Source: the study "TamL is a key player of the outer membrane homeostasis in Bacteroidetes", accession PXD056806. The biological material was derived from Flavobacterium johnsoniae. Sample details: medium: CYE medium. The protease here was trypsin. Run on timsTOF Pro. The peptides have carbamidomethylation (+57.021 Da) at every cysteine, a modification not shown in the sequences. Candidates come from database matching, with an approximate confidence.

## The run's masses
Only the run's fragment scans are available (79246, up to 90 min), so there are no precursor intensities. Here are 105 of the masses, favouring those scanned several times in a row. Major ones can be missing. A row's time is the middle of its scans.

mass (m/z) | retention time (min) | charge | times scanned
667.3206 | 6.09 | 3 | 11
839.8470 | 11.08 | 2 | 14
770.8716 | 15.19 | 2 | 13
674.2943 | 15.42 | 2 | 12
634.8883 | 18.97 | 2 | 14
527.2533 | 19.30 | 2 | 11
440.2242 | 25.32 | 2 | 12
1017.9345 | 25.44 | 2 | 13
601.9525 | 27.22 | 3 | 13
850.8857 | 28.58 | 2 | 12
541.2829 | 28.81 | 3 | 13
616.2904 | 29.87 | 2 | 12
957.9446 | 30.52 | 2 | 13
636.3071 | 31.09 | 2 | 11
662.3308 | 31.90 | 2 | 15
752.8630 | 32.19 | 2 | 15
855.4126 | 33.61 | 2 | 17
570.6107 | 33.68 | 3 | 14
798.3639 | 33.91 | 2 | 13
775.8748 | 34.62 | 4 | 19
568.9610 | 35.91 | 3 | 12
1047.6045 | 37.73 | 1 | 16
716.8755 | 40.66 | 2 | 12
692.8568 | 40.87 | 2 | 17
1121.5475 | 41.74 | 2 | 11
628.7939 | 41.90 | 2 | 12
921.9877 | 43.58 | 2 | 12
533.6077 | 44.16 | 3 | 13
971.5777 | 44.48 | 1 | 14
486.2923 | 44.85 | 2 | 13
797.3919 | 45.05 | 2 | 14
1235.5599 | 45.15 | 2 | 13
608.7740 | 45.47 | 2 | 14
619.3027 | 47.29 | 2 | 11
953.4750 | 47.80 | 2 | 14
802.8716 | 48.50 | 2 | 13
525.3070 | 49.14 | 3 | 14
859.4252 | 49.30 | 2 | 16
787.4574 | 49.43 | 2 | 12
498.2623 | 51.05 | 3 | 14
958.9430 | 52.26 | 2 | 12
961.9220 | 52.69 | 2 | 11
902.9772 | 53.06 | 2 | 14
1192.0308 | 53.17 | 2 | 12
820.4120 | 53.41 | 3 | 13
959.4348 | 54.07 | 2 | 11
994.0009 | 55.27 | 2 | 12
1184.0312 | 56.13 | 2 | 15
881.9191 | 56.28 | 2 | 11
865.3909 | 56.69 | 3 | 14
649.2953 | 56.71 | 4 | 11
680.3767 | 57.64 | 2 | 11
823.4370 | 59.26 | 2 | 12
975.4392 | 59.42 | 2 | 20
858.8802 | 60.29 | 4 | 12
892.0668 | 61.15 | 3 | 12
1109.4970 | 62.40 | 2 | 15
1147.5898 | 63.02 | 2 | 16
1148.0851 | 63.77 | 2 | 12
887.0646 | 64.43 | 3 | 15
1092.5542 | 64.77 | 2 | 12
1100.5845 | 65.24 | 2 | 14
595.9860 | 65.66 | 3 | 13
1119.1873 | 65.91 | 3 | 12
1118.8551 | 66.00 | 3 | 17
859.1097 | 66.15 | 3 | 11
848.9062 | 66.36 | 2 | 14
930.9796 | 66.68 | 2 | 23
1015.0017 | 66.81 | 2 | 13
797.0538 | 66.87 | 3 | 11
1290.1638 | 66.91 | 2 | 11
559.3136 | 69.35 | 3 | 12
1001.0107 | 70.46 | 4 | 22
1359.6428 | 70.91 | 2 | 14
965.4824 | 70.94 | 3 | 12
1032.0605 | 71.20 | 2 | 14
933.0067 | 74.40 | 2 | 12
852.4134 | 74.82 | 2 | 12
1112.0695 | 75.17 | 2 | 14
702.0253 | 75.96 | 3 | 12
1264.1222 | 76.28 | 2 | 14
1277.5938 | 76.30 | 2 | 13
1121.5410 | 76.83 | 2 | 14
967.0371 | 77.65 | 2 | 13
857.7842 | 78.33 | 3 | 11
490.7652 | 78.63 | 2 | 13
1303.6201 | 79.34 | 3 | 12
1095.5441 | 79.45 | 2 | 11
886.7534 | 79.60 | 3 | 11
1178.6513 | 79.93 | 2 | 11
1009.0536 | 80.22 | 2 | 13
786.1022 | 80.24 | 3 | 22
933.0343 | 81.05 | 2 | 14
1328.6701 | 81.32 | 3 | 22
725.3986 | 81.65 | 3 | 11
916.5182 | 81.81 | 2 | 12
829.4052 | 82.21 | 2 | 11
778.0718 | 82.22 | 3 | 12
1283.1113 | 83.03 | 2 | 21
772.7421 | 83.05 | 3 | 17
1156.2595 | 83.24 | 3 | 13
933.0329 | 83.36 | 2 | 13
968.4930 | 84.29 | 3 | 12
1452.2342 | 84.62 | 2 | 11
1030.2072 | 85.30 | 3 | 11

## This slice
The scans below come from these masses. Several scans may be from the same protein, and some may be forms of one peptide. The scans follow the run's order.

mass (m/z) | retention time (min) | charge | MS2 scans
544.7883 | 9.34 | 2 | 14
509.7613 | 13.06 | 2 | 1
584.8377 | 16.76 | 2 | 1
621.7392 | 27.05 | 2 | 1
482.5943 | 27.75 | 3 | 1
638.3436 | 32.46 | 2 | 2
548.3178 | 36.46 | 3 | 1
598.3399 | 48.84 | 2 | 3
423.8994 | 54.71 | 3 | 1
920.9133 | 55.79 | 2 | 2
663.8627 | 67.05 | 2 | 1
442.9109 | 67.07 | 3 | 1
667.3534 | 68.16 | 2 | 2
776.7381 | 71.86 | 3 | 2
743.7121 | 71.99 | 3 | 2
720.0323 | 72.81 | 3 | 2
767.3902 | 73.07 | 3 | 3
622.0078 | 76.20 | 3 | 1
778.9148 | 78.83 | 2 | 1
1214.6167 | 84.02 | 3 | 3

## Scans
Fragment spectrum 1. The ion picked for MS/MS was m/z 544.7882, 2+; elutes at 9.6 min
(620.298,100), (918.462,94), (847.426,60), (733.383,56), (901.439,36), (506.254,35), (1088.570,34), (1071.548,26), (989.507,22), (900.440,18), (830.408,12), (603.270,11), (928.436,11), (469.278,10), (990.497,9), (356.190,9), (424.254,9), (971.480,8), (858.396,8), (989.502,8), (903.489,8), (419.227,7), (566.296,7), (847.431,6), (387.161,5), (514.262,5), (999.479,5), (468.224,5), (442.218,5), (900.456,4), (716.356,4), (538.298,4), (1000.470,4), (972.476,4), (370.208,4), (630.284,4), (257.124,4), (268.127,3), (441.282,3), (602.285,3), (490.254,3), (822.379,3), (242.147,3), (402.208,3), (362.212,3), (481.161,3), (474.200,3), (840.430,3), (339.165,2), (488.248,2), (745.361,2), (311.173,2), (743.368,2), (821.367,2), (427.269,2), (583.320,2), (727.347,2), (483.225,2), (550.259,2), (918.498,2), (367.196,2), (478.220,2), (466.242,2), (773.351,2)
Ranked matches: {"VAANLNSGQSK": 0.99}
From: TonB-dependent receptor, plug (Fjoh_0252, A5FND7)
Assignments:
m/z 242.147: b3
m/z 257.124: internal AAN
m/z 339.165: b4-NH3
m/z 356.190: b4
m/z 367.196: y7^2
m/z 370.208: internal AANL
m/z 387.161: internal NSGQ
m/z 419.227: y4
m/z 441.282: a5
m/z 469.278: b5
m/z 488.248: y5-H2O
m/z 506.254: y5
m/z 566.296: b6-NH3
m/z 583.320: b6
m/z 602.285: y6-H2O
m/z 603.270: y6-NH3
m/z 620.298: y6
m/z 716.356: y7-NH3
m/z 733.383: y7
m/z 830.408: y8-NH3
m/z 847.426: y8
m/z 900.456: y9-H2O
m/z 901.439: y9-NH3
m/z 918.462: y9
m/z 971.480: y10-H2O
m/z 972.476: y10-NH3
m/z 989.502: y10
m/z 990.497: y10 13C
m/z 1088.570: parent

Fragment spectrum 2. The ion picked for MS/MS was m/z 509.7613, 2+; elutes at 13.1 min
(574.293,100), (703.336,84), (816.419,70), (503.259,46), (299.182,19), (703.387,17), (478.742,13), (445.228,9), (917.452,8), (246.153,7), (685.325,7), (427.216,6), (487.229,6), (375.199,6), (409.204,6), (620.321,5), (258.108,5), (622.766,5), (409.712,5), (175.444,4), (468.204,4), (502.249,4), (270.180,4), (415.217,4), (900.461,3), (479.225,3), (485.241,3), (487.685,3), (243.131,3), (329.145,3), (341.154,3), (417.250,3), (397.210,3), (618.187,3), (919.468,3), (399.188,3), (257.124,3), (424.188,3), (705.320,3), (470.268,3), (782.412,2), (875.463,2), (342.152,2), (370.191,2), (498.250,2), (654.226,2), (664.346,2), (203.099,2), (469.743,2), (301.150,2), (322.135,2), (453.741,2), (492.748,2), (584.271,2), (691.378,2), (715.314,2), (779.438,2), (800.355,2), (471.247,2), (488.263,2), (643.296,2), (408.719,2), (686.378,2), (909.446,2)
Ranked matches: {"TTLEAGAEAR": 0.99}
From: TonB-dependent receptor, plug (Fjoh_0252, A5FND7)
Assignments:
m/z 203.099: b2
m/z 243.131: y5-H2O^2
m/z 246.153: y2
m/z 258.108: internal EAG
m/z 329.145: internal EAGA
m/z 375.199: y3
m/z 408.719: y8^2
m/z 415.217: internal TLEA
m/z 427.216: b4-H2O
m/z 445.228: b4
m/z 485.241: y5-H2O
m/z 498.250: b5-H2O
m/z 503.259: y5
m/z 574.293: y6
m/z 685.325: y7-H2O
m/z 703.336: y7
m/z 816.419: y8
m/z 917.452: y9

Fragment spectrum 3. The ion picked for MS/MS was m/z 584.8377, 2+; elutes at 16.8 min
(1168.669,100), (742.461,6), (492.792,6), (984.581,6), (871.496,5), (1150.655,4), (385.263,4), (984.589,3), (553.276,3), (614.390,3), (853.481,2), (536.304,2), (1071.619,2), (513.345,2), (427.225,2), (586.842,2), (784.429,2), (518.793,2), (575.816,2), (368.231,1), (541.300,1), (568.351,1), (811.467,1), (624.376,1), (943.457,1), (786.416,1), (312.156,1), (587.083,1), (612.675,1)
Ranked matches: {"PSLEQTKPIR": 0.99}
From: TonB-dependent receptor, plug (Fjoh_0252, A5FND7)
Assignments:
m/z 368.231: y3-NH3
m/z 385.263: y3
m/z 427.225: b4
m/z 492.792: y8^2
m/z 513.345: y4
m/z 536.304: y9^2
m/z 614.390: y5
m/z 742.461: y6
m/z 784.429: b7
m/z 853.481: y7-H2O
m/z 871.496: y7
m/z 984.581: y8
m/z 1071.619: y9
m/z 1168.669: parent

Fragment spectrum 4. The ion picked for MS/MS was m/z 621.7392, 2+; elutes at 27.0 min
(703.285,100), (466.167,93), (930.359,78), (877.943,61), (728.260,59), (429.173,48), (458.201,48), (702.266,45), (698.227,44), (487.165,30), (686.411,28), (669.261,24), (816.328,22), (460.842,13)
Ranked matches: {"EDNTNQGGGGM[Oxidation]F": 0.90}
From: TonB-dependent receptor, plug (Fjoh_0252, A5FND7)
Assignments:
m/z 458.201: internal NTNQ
m/z 669.261: y7
m/z 702.266: b6
m/z 816.328: b8
m/z 930.359: b10

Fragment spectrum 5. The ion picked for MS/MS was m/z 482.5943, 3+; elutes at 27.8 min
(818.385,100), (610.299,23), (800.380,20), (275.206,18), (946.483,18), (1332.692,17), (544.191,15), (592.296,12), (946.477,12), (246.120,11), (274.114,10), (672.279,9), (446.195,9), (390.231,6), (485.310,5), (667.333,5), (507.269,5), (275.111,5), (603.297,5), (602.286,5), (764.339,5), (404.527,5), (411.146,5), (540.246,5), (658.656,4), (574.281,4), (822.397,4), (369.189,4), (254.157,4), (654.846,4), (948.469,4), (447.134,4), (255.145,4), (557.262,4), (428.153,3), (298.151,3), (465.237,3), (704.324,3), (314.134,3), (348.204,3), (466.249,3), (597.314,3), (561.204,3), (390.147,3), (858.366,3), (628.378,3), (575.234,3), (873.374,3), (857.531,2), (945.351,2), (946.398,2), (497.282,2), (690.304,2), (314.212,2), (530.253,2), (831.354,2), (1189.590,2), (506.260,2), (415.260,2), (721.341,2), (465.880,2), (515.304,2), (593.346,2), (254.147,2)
Ranked matches: {"LLSWKPESDDKK": 0.99}
From: Glycosyl hydrolase-like 10 domain-containing protein (Fjoh_4809, A5FAG6)
Assignments:
m/z 275.206: y2
m/z 314.134: internal PES
m/z 314.212: b3
m/z 390.231: y3
m/z 447.134: internal ESDD
m/z 465.237: y8-NH3^2
m/z 544.191: internal PESDD
m/z 574.281: y5-H2O
m/z 592.296: y5
m/z 610.299: y10^2
m/z 628.378: b5
m/z 672.279: internal PESDDK
m/z 721.341: y6
m/z 800.380: y7-H2O
m/z 818.385: y7
m/z 946.483: y8
m/z 1332.692: y11

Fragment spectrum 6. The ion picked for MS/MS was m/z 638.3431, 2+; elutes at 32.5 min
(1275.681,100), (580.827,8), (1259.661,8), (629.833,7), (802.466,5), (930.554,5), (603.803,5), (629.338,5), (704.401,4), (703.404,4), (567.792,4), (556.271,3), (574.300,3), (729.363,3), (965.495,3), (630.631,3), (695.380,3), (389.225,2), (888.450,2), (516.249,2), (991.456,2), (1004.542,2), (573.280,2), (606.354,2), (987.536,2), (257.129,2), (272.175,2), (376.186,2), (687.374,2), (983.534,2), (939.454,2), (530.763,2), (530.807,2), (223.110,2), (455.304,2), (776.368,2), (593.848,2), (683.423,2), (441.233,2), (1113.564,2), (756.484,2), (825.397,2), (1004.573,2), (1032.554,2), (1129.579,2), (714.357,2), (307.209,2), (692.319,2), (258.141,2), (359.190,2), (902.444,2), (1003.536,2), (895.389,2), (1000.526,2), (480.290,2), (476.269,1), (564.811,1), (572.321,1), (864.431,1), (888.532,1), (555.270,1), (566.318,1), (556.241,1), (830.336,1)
Ranked matches: {"DTEKVNLSLEK": 0.99}
From: methylmalonyl-CoA mutase (Fjoh_0014, A5FP21)
Assignments:
m/z 258.141: y2-H2O
m/z 476.269: y4
m/z 555.270: b5-H2O
m/z 556.271: b5-NH3
m/z 572.321: y5-NH3
m/z 573.280: b5
m/z 580.827: y10^2
m/z 629.338: parent-H2O^2
m/z 629.833: parent-NH3^2
m/z 703.404: y6
m/z 802.466: y7
m/z 930.554: y8
m/z 1000.526: b9
m/z 1129.579: b10
m/z 1275.681: parent

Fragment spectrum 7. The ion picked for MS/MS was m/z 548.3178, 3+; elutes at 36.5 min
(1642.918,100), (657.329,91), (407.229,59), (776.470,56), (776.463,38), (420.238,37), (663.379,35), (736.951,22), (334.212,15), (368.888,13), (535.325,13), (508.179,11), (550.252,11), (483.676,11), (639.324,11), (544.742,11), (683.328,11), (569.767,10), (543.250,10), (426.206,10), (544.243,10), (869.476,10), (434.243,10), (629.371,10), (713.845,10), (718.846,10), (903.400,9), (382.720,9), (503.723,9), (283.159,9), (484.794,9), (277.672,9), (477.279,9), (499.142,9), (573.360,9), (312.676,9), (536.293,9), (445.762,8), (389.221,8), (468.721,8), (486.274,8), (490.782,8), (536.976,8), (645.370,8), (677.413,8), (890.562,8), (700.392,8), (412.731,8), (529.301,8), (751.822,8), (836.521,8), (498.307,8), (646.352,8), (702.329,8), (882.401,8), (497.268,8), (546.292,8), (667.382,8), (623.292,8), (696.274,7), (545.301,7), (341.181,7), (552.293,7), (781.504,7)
Ranked matches: {"GDTLRNPLIQKPYK": 0.90}
From: Glycosyl hydrolase-like 10 domain-containing protein (Fjoh_4809, A5FAG6)
Assignments:
m/z 389.221: y3-H2O
m/z 407.229: y3
m/z 434.243: b8^2
m/z 490.782: b9^2
m/z 535.325: y4
m/z 546.292: b10-NH3^2
m/z 639.324: b6-H2O
m/z 646.352: y5-NH3
m/z 657.329: b6
m/z 663.379: y5
m/z 667.382: b12^2
m/z 776.470: y6

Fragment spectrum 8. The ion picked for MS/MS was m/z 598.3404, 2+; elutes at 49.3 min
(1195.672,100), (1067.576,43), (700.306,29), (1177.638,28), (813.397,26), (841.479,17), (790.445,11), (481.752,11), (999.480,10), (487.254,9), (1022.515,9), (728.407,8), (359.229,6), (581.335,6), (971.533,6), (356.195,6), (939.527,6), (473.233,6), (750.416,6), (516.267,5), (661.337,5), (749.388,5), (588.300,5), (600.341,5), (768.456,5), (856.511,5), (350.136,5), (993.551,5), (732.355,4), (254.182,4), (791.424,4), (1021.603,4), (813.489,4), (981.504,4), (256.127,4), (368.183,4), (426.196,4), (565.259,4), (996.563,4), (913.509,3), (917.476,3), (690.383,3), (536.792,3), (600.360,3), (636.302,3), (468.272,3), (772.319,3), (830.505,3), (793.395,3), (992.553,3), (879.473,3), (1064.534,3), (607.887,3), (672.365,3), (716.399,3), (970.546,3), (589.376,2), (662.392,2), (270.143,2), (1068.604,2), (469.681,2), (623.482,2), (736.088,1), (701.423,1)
Ranked matches: {"KPELFLTYGK": 0.99}
From: Glycosyl hydrolase-like 10 domain-containing protein (Fjoh_4809, A5FAG6)
Assignments:
m/z 356.195: y6-NH3^2
m/z 581.335: y5
m/z 728.407: y6
m/z 841.479: y7
m/z 970.546: y8
m/z 992.553: b8
m/z 1067.576: y9

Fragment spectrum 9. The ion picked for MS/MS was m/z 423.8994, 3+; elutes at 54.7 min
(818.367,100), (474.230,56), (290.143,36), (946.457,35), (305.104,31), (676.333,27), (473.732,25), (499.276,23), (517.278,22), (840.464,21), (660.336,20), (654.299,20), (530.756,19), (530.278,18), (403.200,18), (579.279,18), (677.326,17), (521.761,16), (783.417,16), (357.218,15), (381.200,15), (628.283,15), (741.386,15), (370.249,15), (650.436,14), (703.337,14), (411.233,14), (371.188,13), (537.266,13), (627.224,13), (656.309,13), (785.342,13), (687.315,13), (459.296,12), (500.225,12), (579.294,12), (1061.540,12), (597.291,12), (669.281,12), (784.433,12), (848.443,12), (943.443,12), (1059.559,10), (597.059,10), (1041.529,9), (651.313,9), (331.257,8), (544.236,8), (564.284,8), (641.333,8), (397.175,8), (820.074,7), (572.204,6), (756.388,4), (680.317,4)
Ranked matches: {"IPIKDGENIDR": 0.99}
From: Small ribosomal subunit protein bS21 (rpsU, A5FIL0)
Assignments:
m/z 290.143: y2
m/z 473.732: y8^2
m/z 517.278: y4
m/z 521.761: y9-NH3^2
m/z 530.278: y9^2
m/z 703.337: y6
m/z 818.367: y7
m/z 946.457: y8
m/z 1041.529: y9-H2O
m/z 1059.559: y9

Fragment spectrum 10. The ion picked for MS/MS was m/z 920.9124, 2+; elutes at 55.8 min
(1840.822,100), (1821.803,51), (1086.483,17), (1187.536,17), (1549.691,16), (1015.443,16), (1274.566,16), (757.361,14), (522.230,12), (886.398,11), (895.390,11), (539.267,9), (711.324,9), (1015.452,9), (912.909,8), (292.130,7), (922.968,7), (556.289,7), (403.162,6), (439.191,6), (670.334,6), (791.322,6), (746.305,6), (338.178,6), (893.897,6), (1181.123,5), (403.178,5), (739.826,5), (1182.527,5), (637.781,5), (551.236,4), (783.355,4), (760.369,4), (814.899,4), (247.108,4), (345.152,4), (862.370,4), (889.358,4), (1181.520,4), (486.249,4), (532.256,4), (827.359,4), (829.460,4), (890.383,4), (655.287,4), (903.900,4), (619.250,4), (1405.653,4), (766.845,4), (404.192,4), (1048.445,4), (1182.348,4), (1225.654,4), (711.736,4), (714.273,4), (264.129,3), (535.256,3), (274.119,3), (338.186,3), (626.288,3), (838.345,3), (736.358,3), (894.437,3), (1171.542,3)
Ranked matches: {"QYAGFSTAEESNAFYR": 0.99}
From: methylmalonyl-CoA mutase (Fjoh_0014, A5FP21)
Assignments:
m/z 274.119: b2-H2O
m/z 292.130: b2
m/z 338.186: y2
m/z 345.152: b3-H2O
m/z 403.162: b4-NH3
m/z 539.267: y4-NH3
m/z 556.289: y4
m/z 637.781: y11^2
m/z 670.334: y5
m/z 711.324: y12^2
m/z 739.826: y13^2
m/z 757.361: y6
m/z 766.845: y14-NH3^2
m/z 886.398: y7
m/z 1015.452: y8
m/z 1086.483: y9
m/z 1187.536: y10
m/z 1274.566: y11
m/z 1549.691: y14
m/z 1840.822: parent

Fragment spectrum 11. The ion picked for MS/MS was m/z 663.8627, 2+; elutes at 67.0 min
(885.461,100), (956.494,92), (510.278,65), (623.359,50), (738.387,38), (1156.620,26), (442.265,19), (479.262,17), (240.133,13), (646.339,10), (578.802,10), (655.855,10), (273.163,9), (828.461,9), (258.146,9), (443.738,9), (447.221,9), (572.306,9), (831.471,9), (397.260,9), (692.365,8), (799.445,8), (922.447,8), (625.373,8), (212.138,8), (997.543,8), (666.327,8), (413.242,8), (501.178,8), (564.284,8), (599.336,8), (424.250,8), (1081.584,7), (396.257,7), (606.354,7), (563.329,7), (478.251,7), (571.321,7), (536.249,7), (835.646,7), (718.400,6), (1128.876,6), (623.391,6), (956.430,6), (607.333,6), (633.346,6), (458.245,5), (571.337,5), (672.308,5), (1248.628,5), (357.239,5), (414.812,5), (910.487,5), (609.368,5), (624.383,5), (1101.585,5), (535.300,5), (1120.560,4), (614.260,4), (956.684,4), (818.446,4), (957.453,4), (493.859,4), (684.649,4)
Ranked matches: {"GLSIAFDLPTHR": 0.99}
From: methylmalonyl-CoA mutase (Fjoh_0014, A5FP21)
Assignments:
m/z 240.133: b3-H2O
m/z 258.146: b3
m/z 424.250: b5-H2O
m/z 442.265: b5
m/z 447.221: internal IAFD
m/z 510.278: y4
m/z 535.300: y9^2
m/z 571.321: b6-H2O
m/z 578.802: y10^2
m/z 623.359: y5
m/z 738.387: y6
m/z 799.445: b8-H2O
m/z 885.461: y7
m/z 956.494: y8
m/z 997.543: b10-H2O
m/z 1156.620: y10

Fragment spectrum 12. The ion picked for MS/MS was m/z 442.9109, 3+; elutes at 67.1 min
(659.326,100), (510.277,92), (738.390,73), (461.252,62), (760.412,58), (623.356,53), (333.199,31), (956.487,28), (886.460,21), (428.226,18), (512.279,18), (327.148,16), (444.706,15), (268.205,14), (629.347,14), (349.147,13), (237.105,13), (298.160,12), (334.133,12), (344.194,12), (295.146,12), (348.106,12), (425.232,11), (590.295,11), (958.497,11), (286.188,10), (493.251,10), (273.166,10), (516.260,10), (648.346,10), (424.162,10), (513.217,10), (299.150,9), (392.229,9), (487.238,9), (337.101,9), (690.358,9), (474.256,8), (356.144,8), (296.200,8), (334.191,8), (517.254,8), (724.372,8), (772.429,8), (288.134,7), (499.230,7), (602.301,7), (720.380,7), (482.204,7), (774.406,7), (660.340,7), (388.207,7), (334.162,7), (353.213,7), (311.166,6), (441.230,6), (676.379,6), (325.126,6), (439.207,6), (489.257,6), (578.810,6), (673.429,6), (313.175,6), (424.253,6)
The same neutral mass as scan 11, at another charge and at about the same time. Recurring here: that scan's y4, y5, y6, y8 and y10^2.
Ranked matches: {"GLSIAFDLPTHR": 0.90}
From: methylmalonyl-CoA mutase (Fjoh_0014, A5FP21)
Assignments:
m/z 295.146: y2-NH3
m/z 353.213: b4-H2O
m/z 424.253: b5-H2O
m/z 493.251: y4-NH3
m/z 510.277: y4
m/z 578.810: y10^2
m/z 623.356: y5
m/z 720.380: y6-H2O
m/z 738.390: y6
m/z 956.487: y8

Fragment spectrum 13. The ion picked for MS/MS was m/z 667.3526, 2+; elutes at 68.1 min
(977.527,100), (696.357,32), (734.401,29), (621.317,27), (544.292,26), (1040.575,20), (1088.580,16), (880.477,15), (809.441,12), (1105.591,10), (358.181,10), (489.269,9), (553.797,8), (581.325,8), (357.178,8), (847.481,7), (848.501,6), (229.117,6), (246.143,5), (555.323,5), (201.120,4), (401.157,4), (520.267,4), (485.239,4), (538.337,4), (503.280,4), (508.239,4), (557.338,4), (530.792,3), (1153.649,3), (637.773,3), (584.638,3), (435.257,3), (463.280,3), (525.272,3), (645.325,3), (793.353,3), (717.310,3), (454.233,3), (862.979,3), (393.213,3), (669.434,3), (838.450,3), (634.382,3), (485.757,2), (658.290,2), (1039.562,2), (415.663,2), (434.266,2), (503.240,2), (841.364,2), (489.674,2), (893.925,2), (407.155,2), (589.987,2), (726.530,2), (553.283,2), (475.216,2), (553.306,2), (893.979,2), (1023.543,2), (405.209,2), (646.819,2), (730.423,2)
Ranked matches: {"DIQPAIDFSSIK": 0.99}
From: TonB-dependent receptor, plug (Fjoh_0252, A5FND7)
Assignments:
m/z 201.120: a2
m/z 229.117: b2
m/z 357.178: b3
m/z 434.266: y4
m/z 454.233: b4
m/z 489.269: y9^2
m/z 508.239: b5-NH3
m/z 525.272: b5
m/z 544.292: y10-H2O^2
m/z 553.306: y10^2
m/z 581.325: y5
m/z 621.317: b6-NH3
m/z 696.357: y6
m/z 809.441: y7
m/z 880.477: y8
m/z 977.527: y9
m/z 1088.580: y10-NH3
m/z 1105.591: y10

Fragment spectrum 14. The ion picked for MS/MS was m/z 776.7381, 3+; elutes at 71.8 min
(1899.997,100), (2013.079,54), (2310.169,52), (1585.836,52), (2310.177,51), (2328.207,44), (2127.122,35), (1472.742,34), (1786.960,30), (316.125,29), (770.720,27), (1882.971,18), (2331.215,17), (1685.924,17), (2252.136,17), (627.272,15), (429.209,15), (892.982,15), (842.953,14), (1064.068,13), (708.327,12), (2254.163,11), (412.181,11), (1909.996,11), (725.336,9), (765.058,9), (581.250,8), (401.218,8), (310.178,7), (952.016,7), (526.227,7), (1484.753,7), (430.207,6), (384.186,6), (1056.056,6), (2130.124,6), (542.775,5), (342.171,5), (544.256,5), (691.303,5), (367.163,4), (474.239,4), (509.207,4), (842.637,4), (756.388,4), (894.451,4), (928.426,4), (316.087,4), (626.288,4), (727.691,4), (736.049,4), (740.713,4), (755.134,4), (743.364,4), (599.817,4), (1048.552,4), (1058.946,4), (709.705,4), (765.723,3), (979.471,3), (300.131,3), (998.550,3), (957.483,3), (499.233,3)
Ranked matches: {"SNNLNTVIFQIRPTADAYYK": 0.99}
From: Glycosyl hydrolase-like 10 domain-containing protein (Fjoh_4809, A5FAG6)
Assignments:
m/z 310.178: y2
m/z 316.125: b3
m/z 412.181: b4-NH3
m/z 429.209: b4
m/z 526.227: b5-NH3
m/z 542.775: y9^2
m/z 626.288: b6-H2O
m/z 627.272: b6-NH3
m/z 743.364: b7
m/z 842.953: y14^2
m/z 892.982: b16^2
m/z 928.426: y8
m/z 1064.068: y18^2
m/z 1472.742: y12
m/z 1585.836: y13
m/z 1882.971: y16-NH3
m/z 1899.997: y16
m/z 2013.079: y17
m/z 2127.122: y18
m/z 2328.207: parent

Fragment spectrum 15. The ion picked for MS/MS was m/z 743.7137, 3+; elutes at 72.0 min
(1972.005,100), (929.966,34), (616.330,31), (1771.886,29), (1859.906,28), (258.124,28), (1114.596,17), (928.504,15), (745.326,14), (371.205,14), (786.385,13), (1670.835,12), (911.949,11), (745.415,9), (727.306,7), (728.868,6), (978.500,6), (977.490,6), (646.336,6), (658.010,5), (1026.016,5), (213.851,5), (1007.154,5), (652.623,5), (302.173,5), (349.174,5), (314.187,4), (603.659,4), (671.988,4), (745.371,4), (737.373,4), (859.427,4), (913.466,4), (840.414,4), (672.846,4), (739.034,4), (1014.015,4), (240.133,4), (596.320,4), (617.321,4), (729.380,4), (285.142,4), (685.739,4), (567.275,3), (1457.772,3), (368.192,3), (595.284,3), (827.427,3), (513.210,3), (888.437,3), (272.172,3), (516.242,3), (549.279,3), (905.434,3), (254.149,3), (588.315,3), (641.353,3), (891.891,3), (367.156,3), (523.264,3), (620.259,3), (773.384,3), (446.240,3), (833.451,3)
Ranked matches: {"AWISTVDNIDWPSKPGLSDK": 0.99}
From: Glycosyl hydrolase-like 10 domain-containing protein (Fjoh_4809, A5FAG6)
Assignments:
m/z 258.124: b2
m/z 302.173: internal IST
m/z 349.174: y3
m/z 371.205: b3
m/z 549.279: y10-NH3^2
m/z 616.330: y6
m/z 658.010: y18^3
m/z 728.868: y13^2
m/z 773.384: b7
m/z 786.385: y14^2
m/z 928.504: y9
m/z 929.966: y17^2
m/z 977.490: y18-H2O^2
m/z 1114.596: y10
m/z 1670.835: y15
m/z 1771.886: y16
m/z 1972.005: y18

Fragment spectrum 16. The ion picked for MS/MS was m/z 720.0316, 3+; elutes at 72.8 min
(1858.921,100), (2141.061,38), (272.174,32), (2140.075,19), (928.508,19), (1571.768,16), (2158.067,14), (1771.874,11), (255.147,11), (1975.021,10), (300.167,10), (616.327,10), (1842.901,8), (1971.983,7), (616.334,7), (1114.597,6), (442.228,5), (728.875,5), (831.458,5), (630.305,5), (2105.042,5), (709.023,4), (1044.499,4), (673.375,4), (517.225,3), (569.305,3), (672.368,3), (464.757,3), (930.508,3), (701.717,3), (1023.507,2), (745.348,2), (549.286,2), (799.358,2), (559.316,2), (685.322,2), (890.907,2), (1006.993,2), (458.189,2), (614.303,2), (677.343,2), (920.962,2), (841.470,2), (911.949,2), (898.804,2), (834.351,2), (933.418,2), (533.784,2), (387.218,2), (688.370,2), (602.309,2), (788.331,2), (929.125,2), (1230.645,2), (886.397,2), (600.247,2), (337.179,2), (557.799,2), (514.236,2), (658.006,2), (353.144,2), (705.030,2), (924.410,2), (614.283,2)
Against scan 15, the neutral mass is about 71.05 Da lighter. The peaks in common include scan 15's y6, y9, y10, y13^2, y16, y18 and y18^3. Shifted by that mass: scan 15's b3 to 300.167 (b2 here).
Ranked matches: {"WISTVDNIDWPSKPGLSDK": 0.99}
From: Glycosyl hydrolase-like 10 domain-containing protein (Fjoh_4809, A5FAG6)
Assignments:
m/z 272.174: a2
m/z 300.167: b2
m/z 442.228: internal VDNI
m/z 458.189: internal DNID
m/z 464.757: y9^2
m/z 549.286: y10-NH3^2
m/z 557.799: y10^2
m/z 569.305: b5-H2O
m/z 616.327: y6
m/z 658.006: y18^3
m/z 728.875: y13^2
m/z 799.358: b7-NH3
m/z 831.458: y8
m/z 920.962: y17-H2O^2
m/z 928.508: y9
m/z 1044.499: b9
m/z 1114.597: y10
m/z 1571.768: y14
m/z 1771.874: y16
m/z 1858.921: y17
m/z 1971.983: y18
m/z 2158.067: parent

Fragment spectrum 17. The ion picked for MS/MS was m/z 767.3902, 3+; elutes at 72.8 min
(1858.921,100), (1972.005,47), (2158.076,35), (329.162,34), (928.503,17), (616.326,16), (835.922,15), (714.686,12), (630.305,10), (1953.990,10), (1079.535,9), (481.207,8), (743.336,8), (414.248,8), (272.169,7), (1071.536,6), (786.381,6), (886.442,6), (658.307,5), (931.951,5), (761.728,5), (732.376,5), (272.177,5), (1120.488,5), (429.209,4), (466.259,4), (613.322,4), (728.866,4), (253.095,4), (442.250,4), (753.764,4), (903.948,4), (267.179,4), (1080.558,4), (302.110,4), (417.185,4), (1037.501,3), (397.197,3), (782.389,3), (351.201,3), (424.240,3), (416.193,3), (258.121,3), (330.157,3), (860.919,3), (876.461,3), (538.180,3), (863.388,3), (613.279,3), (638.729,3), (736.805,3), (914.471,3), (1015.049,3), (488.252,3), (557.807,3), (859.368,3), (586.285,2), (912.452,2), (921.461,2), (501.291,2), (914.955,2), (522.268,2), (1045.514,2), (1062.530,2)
Against scan 15, the neutral mass is about 71.03 Da heavier. Shared peaks include scan 15's y6, y9, y13^2, y14^2 and y18. Shifted by that mass: scan 15's b2 to 329.162 (b3 here).
Ranked matches: {"AAWISTVDNIDWPSKPGLSDK": 0.99}
From: Glycosyl hydrolase-like 10 domain-containing protein (Fjoh_4809, A5FAG6)
Assignments:
m/z 258.121: internal AW
m/z 302.110: internal DW
m/z 329.162: b3
m/z 414.248: a4
m/z 424.240: b4-H2O
m/z 442.250: b4
m/z 488.252: internal WIST
m/z 557.807: y10^2
m/z 616.326: y6
m/z 728.866: y13^2
m/z 761.728: parent-NH3^3
m/z 786.381: y14^2
m/z 835.922: y15^2
m/z 886.442: y16^2
m/z 921.461: y17-NH3^2
m/z 928.503: y9
m/z 1071.536: b10
m/z 1079.535: y19^2
m/z 1858.921: y17
m/z 1953.990: y18-H2O
m/z 1972.005: y18
m/z 2158.076: y19

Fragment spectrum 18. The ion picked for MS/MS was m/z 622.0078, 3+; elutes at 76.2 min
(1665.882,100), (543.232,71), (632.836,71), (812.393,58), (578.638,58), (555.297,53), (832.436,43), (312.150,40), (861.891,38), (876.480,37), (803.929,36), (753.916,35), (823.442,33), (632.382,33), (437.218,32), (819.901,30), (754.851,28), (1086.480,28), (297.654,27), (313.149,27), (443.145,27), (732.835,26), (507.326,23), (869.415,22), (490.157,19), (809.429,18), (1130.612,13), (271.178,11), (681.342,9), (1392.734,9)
Ranked matches: {"LSGTIQNDILKEFMVR": 0.90}
From: methylmalonyl-CoA mutase (Fjoh_0014, A5FP21)
Assignments:
m/z 555.297: y14^3
m/z 632.836: y10^2
m/z 681.342: y5
m/z 803.929: y13^2
m/z 809.429: y6
m/z 812.393: b8-NH3
m/z 823.442: y14-H2O^2
m/z 832.436: y14^2
m/z 1392.734: y11

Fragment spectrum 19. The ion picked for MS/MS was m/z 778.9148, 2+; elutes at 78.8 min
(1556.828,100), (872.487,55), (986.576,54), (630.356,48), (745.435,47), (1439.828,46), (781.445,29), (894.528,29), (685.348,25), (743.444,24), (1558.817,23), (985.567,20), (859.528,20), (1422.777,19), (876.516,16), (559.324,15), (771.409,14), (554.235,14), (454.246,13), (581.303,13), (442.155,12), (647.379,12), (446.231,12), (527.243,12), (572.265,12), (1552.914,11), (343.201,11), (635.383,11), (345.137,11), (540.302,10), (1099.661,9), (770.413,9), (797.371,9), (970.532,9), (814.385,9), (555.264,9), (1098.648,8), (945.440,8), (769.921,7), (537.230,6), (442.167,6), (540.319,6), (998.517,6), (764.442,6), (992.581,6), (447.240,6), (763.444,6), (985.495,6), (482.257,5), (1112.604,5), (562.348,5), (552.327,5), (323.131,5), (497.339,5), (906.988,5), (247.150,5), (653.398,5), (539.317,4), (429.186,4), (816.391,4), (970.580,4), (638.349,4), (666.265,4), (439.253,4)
Ranked matches: {"TGEGNLLEIAIEAAR": 0.99}
From: methylmalonyl-CoA mutase (Fjoh_0014, A5FP21)
Assignments:
m/z 345.137: b4
m/z 442.155: b5-NH3
m/z 446.231: y4
m/z 559.324: y5
m/z 572.265: b6
m/z 630.356: y6
m/z 685.348: b7
m/z 743.444: y7
m/z 769.921: parent-H2O^2
m/z 770.413: parent-NH3^2
m/z 797.371: b8-NH3
m/z 814.385: b8
m/z 872.487: y8
m/z 985.567: y9
m/z 998.517: b10
m/z 1098.648: y10
m/z 1556.828: parent
Likely co-fragmented peptide: LQTPVLEIPQNIQIVSAQTLK [z=3] - b5 539.317, b7 781.445, y8 859.528, b8 894.528, y13 1439.828

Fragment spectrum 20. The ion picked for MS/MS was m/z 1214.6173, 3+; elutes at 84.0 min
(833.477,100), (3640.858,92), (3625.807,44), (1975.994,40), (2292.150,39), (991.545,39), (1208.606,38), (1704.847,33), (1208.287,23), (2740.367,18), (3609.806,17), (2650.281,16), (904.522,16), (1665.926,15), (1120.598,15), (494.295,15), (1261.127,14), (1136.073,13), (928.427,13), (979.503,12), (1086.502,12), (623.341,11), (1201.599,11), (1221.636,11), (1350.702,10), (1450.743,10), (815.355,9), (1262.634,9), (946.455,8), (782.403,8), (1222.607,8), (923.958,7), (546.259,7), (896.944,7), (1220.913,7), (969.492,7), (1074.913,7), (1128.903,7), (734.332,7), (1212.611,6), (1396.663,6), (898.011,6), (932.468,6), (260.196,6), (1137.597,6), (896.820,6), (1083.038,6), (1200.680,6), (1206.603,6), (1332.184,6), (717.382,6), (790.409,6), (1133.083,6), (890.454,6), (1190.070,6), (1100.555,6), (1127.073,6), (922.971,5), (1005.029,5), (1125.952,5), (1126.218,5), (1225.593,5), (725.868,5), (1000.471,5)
Ranked matches: {"LEVPNADLENYIYAVSALSQTQTESAPIEFSIK at M+1": 0.60, "LEVPNADLENYIYAVSALSQ[Deamidated]TQTESAPIEFSIK": 0.30}
From: Glycosyl hydrolase-like 10 domain-containing protein (Fjoh_4809, A5FAG6)
Assignments (top candidate):
m/z 260.196: y2
m/z 494.295: y4
m/z 623.341: y5
m/z 725.868: y13^2
m/z 833.477: y7
m/z 904.522: y8
m/z 991.545: y9
m/z 1100.555: y30^3
m/z 1120.598: y10
m/z 1127.073: y21-NH3^2
m/z 1208.287: parent-H2O^3
m/z 1208.606: parent-NH3^3
m/z 1221.636: y11
m/z 1450.743: y13
m/z 1704.847: b15
m/z 1975.994: b18
m/z 2292.150: b21
m/z 2650.281: b24

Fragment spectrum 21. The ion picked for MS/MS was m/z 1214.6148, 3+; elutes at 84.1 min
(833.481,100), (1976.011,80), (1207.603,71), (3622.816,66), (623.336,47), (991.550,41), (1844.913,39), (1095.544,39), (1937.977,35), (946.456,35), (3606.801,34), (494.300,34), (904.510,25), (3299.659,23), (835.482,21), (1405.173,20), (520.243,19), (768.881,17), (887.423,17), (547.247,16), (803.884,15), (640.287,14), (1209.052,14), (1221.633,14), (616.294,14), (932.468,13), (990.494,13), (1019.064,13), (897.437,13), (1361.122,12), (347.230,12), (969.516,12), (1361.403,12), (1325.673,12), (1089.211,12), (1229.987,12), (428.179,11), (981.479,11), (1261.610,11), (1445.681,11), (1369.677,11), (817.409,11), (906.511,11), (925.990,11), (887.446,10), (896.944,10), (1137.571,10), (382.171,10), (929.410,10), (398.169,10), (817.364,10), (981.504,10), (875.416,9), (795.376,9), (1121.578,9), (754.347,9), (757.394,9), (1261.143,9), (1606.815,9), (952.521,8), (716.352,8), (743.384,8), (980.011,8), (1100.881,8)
Ranked matches: {"LEVPNADLENYIYAVSALSQ[Deamidated]TQTESAPIEFSIK": 0.40, "LEVPNADLENYIYAVSALSQTQ[Deamidated]TESAPIEFSIK": 0.35, "LEVPNADLENYIYAVSALSQTQTESAPIEFSIK at M+1": 0.10}
From: Glycosyl hydrolase-like 10 domain-containing protein (Fjoh_4809, A5FAG6)
Assignments (top candidate):
m/z 347.230: y3
m/z 398.169: internal PNAD
m/z 494.300: y4
m/z 520.243: internal LENY
m/z 623.336: y5
m/z 833.481: y7
m/z 904.510: y8
m/z 925.990: y17^2
m/z 981.479: b9
m/z 991.550: y9
m/z 1095.544: b10
m/z 1100.881: y30^3
m/z 1221.633: y11
m/z 1844.913: b17-H2O
m/z 1937.977: y18
m/z 1976.011: b18

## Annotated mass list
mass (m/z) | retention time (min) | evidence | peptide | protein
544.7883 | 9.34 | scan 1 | VAANLNSGQSK | TonB-dependent receptor, plug (A5FND7)
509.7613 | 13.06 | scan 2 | TTLEAGAEAR | TonB-dependent receptor, plug (A5FND7)
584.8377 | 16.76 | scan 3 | PSLEQTKPIR | TonB-dependent receptor, plug (A5FND7)
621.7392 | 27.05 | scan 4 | EDNTNQGGGGM[Oxidation]F | TonB-dependent receptor, plug (A5FND7)
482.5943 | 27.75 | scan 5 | LLSWKPESDDKK | Glycosyl hydrolase-like 10 domain-containing protein (A5FAG6)
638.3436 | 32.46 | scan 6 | DTEKVNLSLEK | methylmalonyl-CoA mutase (A5FP21)
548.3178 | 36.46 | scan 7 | GDTLRNPLIQKPYK | Glycosyl hydrolase-like 10 domain-containing protein (A5FAG6)
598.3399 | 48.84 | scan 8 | KPELFLTYGK | Glycosyl hydrolase-like 10 domain-containing protein (A5FAG6)
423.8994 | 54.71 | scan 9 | IPIKDGENIDR | rpsU
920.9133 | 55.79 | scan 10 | QYAGFSTAEESNAFYR | methylmalonyl-CoA mutase (A5FP21)
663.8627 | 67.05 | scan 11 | GLSIAFDLPTHR | methylmalonyl-CoA mutase (A5FP21)
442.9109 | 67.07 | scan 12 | GLSIAFDLPTHR | methylmalonyl-CoA mutase (A5FP21)
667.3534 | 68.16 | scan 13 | DIQPAIDFSSIK | TonB-dependent receptor, plug (A5FND7)
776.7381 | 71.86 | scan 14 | SNNLNTVIFQIRPTADAYYK | Glycosyl hydrolase-like 10 domain-containing protein (A5FAG6)
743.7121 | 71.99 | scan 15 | AWISTVDNIDWPSKPGLSDK | Glycosyl hydrolase-like 10 domain-containing protein (A5FAG6)
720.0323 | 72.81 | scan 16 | WISTVDNIDWPSKPGLSDK | Glycosyl hydrolase-like 10 domain-containing protein (A5FAG6)
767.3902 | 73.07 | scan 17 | AAWISTVDNIDWPSKPGLSDK | Glycosyl hydrolase-like 10 domain-containing protein (A5FAG6)
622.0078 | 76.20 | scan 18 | LSGTIQNDILKEFMVR | methylmalonyl-CoA mutase (A5FP21)
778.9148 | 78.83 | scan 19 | TGEGNLLEIAIEAAR | methylmalonyl-CoA mutase (A5FP21)
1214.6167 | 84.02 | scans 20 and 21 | LEVPNADLENYIYAVSALSQTQTESAPIEFSIK at M+1 (uncertain) | Glycosyl hydrolase-like 10 domain-containing protein (A5FAG6)

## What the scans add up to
- Scans 1, 2, 3, 4 and 13: 5 peptides of TonB-dependent receptor, plug (Fjoh_0252, A5FND7). These scans cover residues 433-442, 499-509, 544-553, 646-657 and 794-805 of its 805 residues.
- Scans 5, 7, 8, 14, 15, 16, 17, 20 and 21: 8 peptides of Glycosyl hydrolase-like 10 domain-containing protein (Fjoh_4809, A5FAG6). These scans cover residues 29-49, 64-83, 147-156, 376-389, 421-432 and 461-493 of its 493 residues.
- Scans 6, 10, 11, 12, 18 and 19: 5 peptides of methylmalonyl-CoA mutase (Fjoh_0014, A5FP21). These scans cover residues 80-95, 104-115, 184-199, 496-506 and 513-527 of its 711 residues.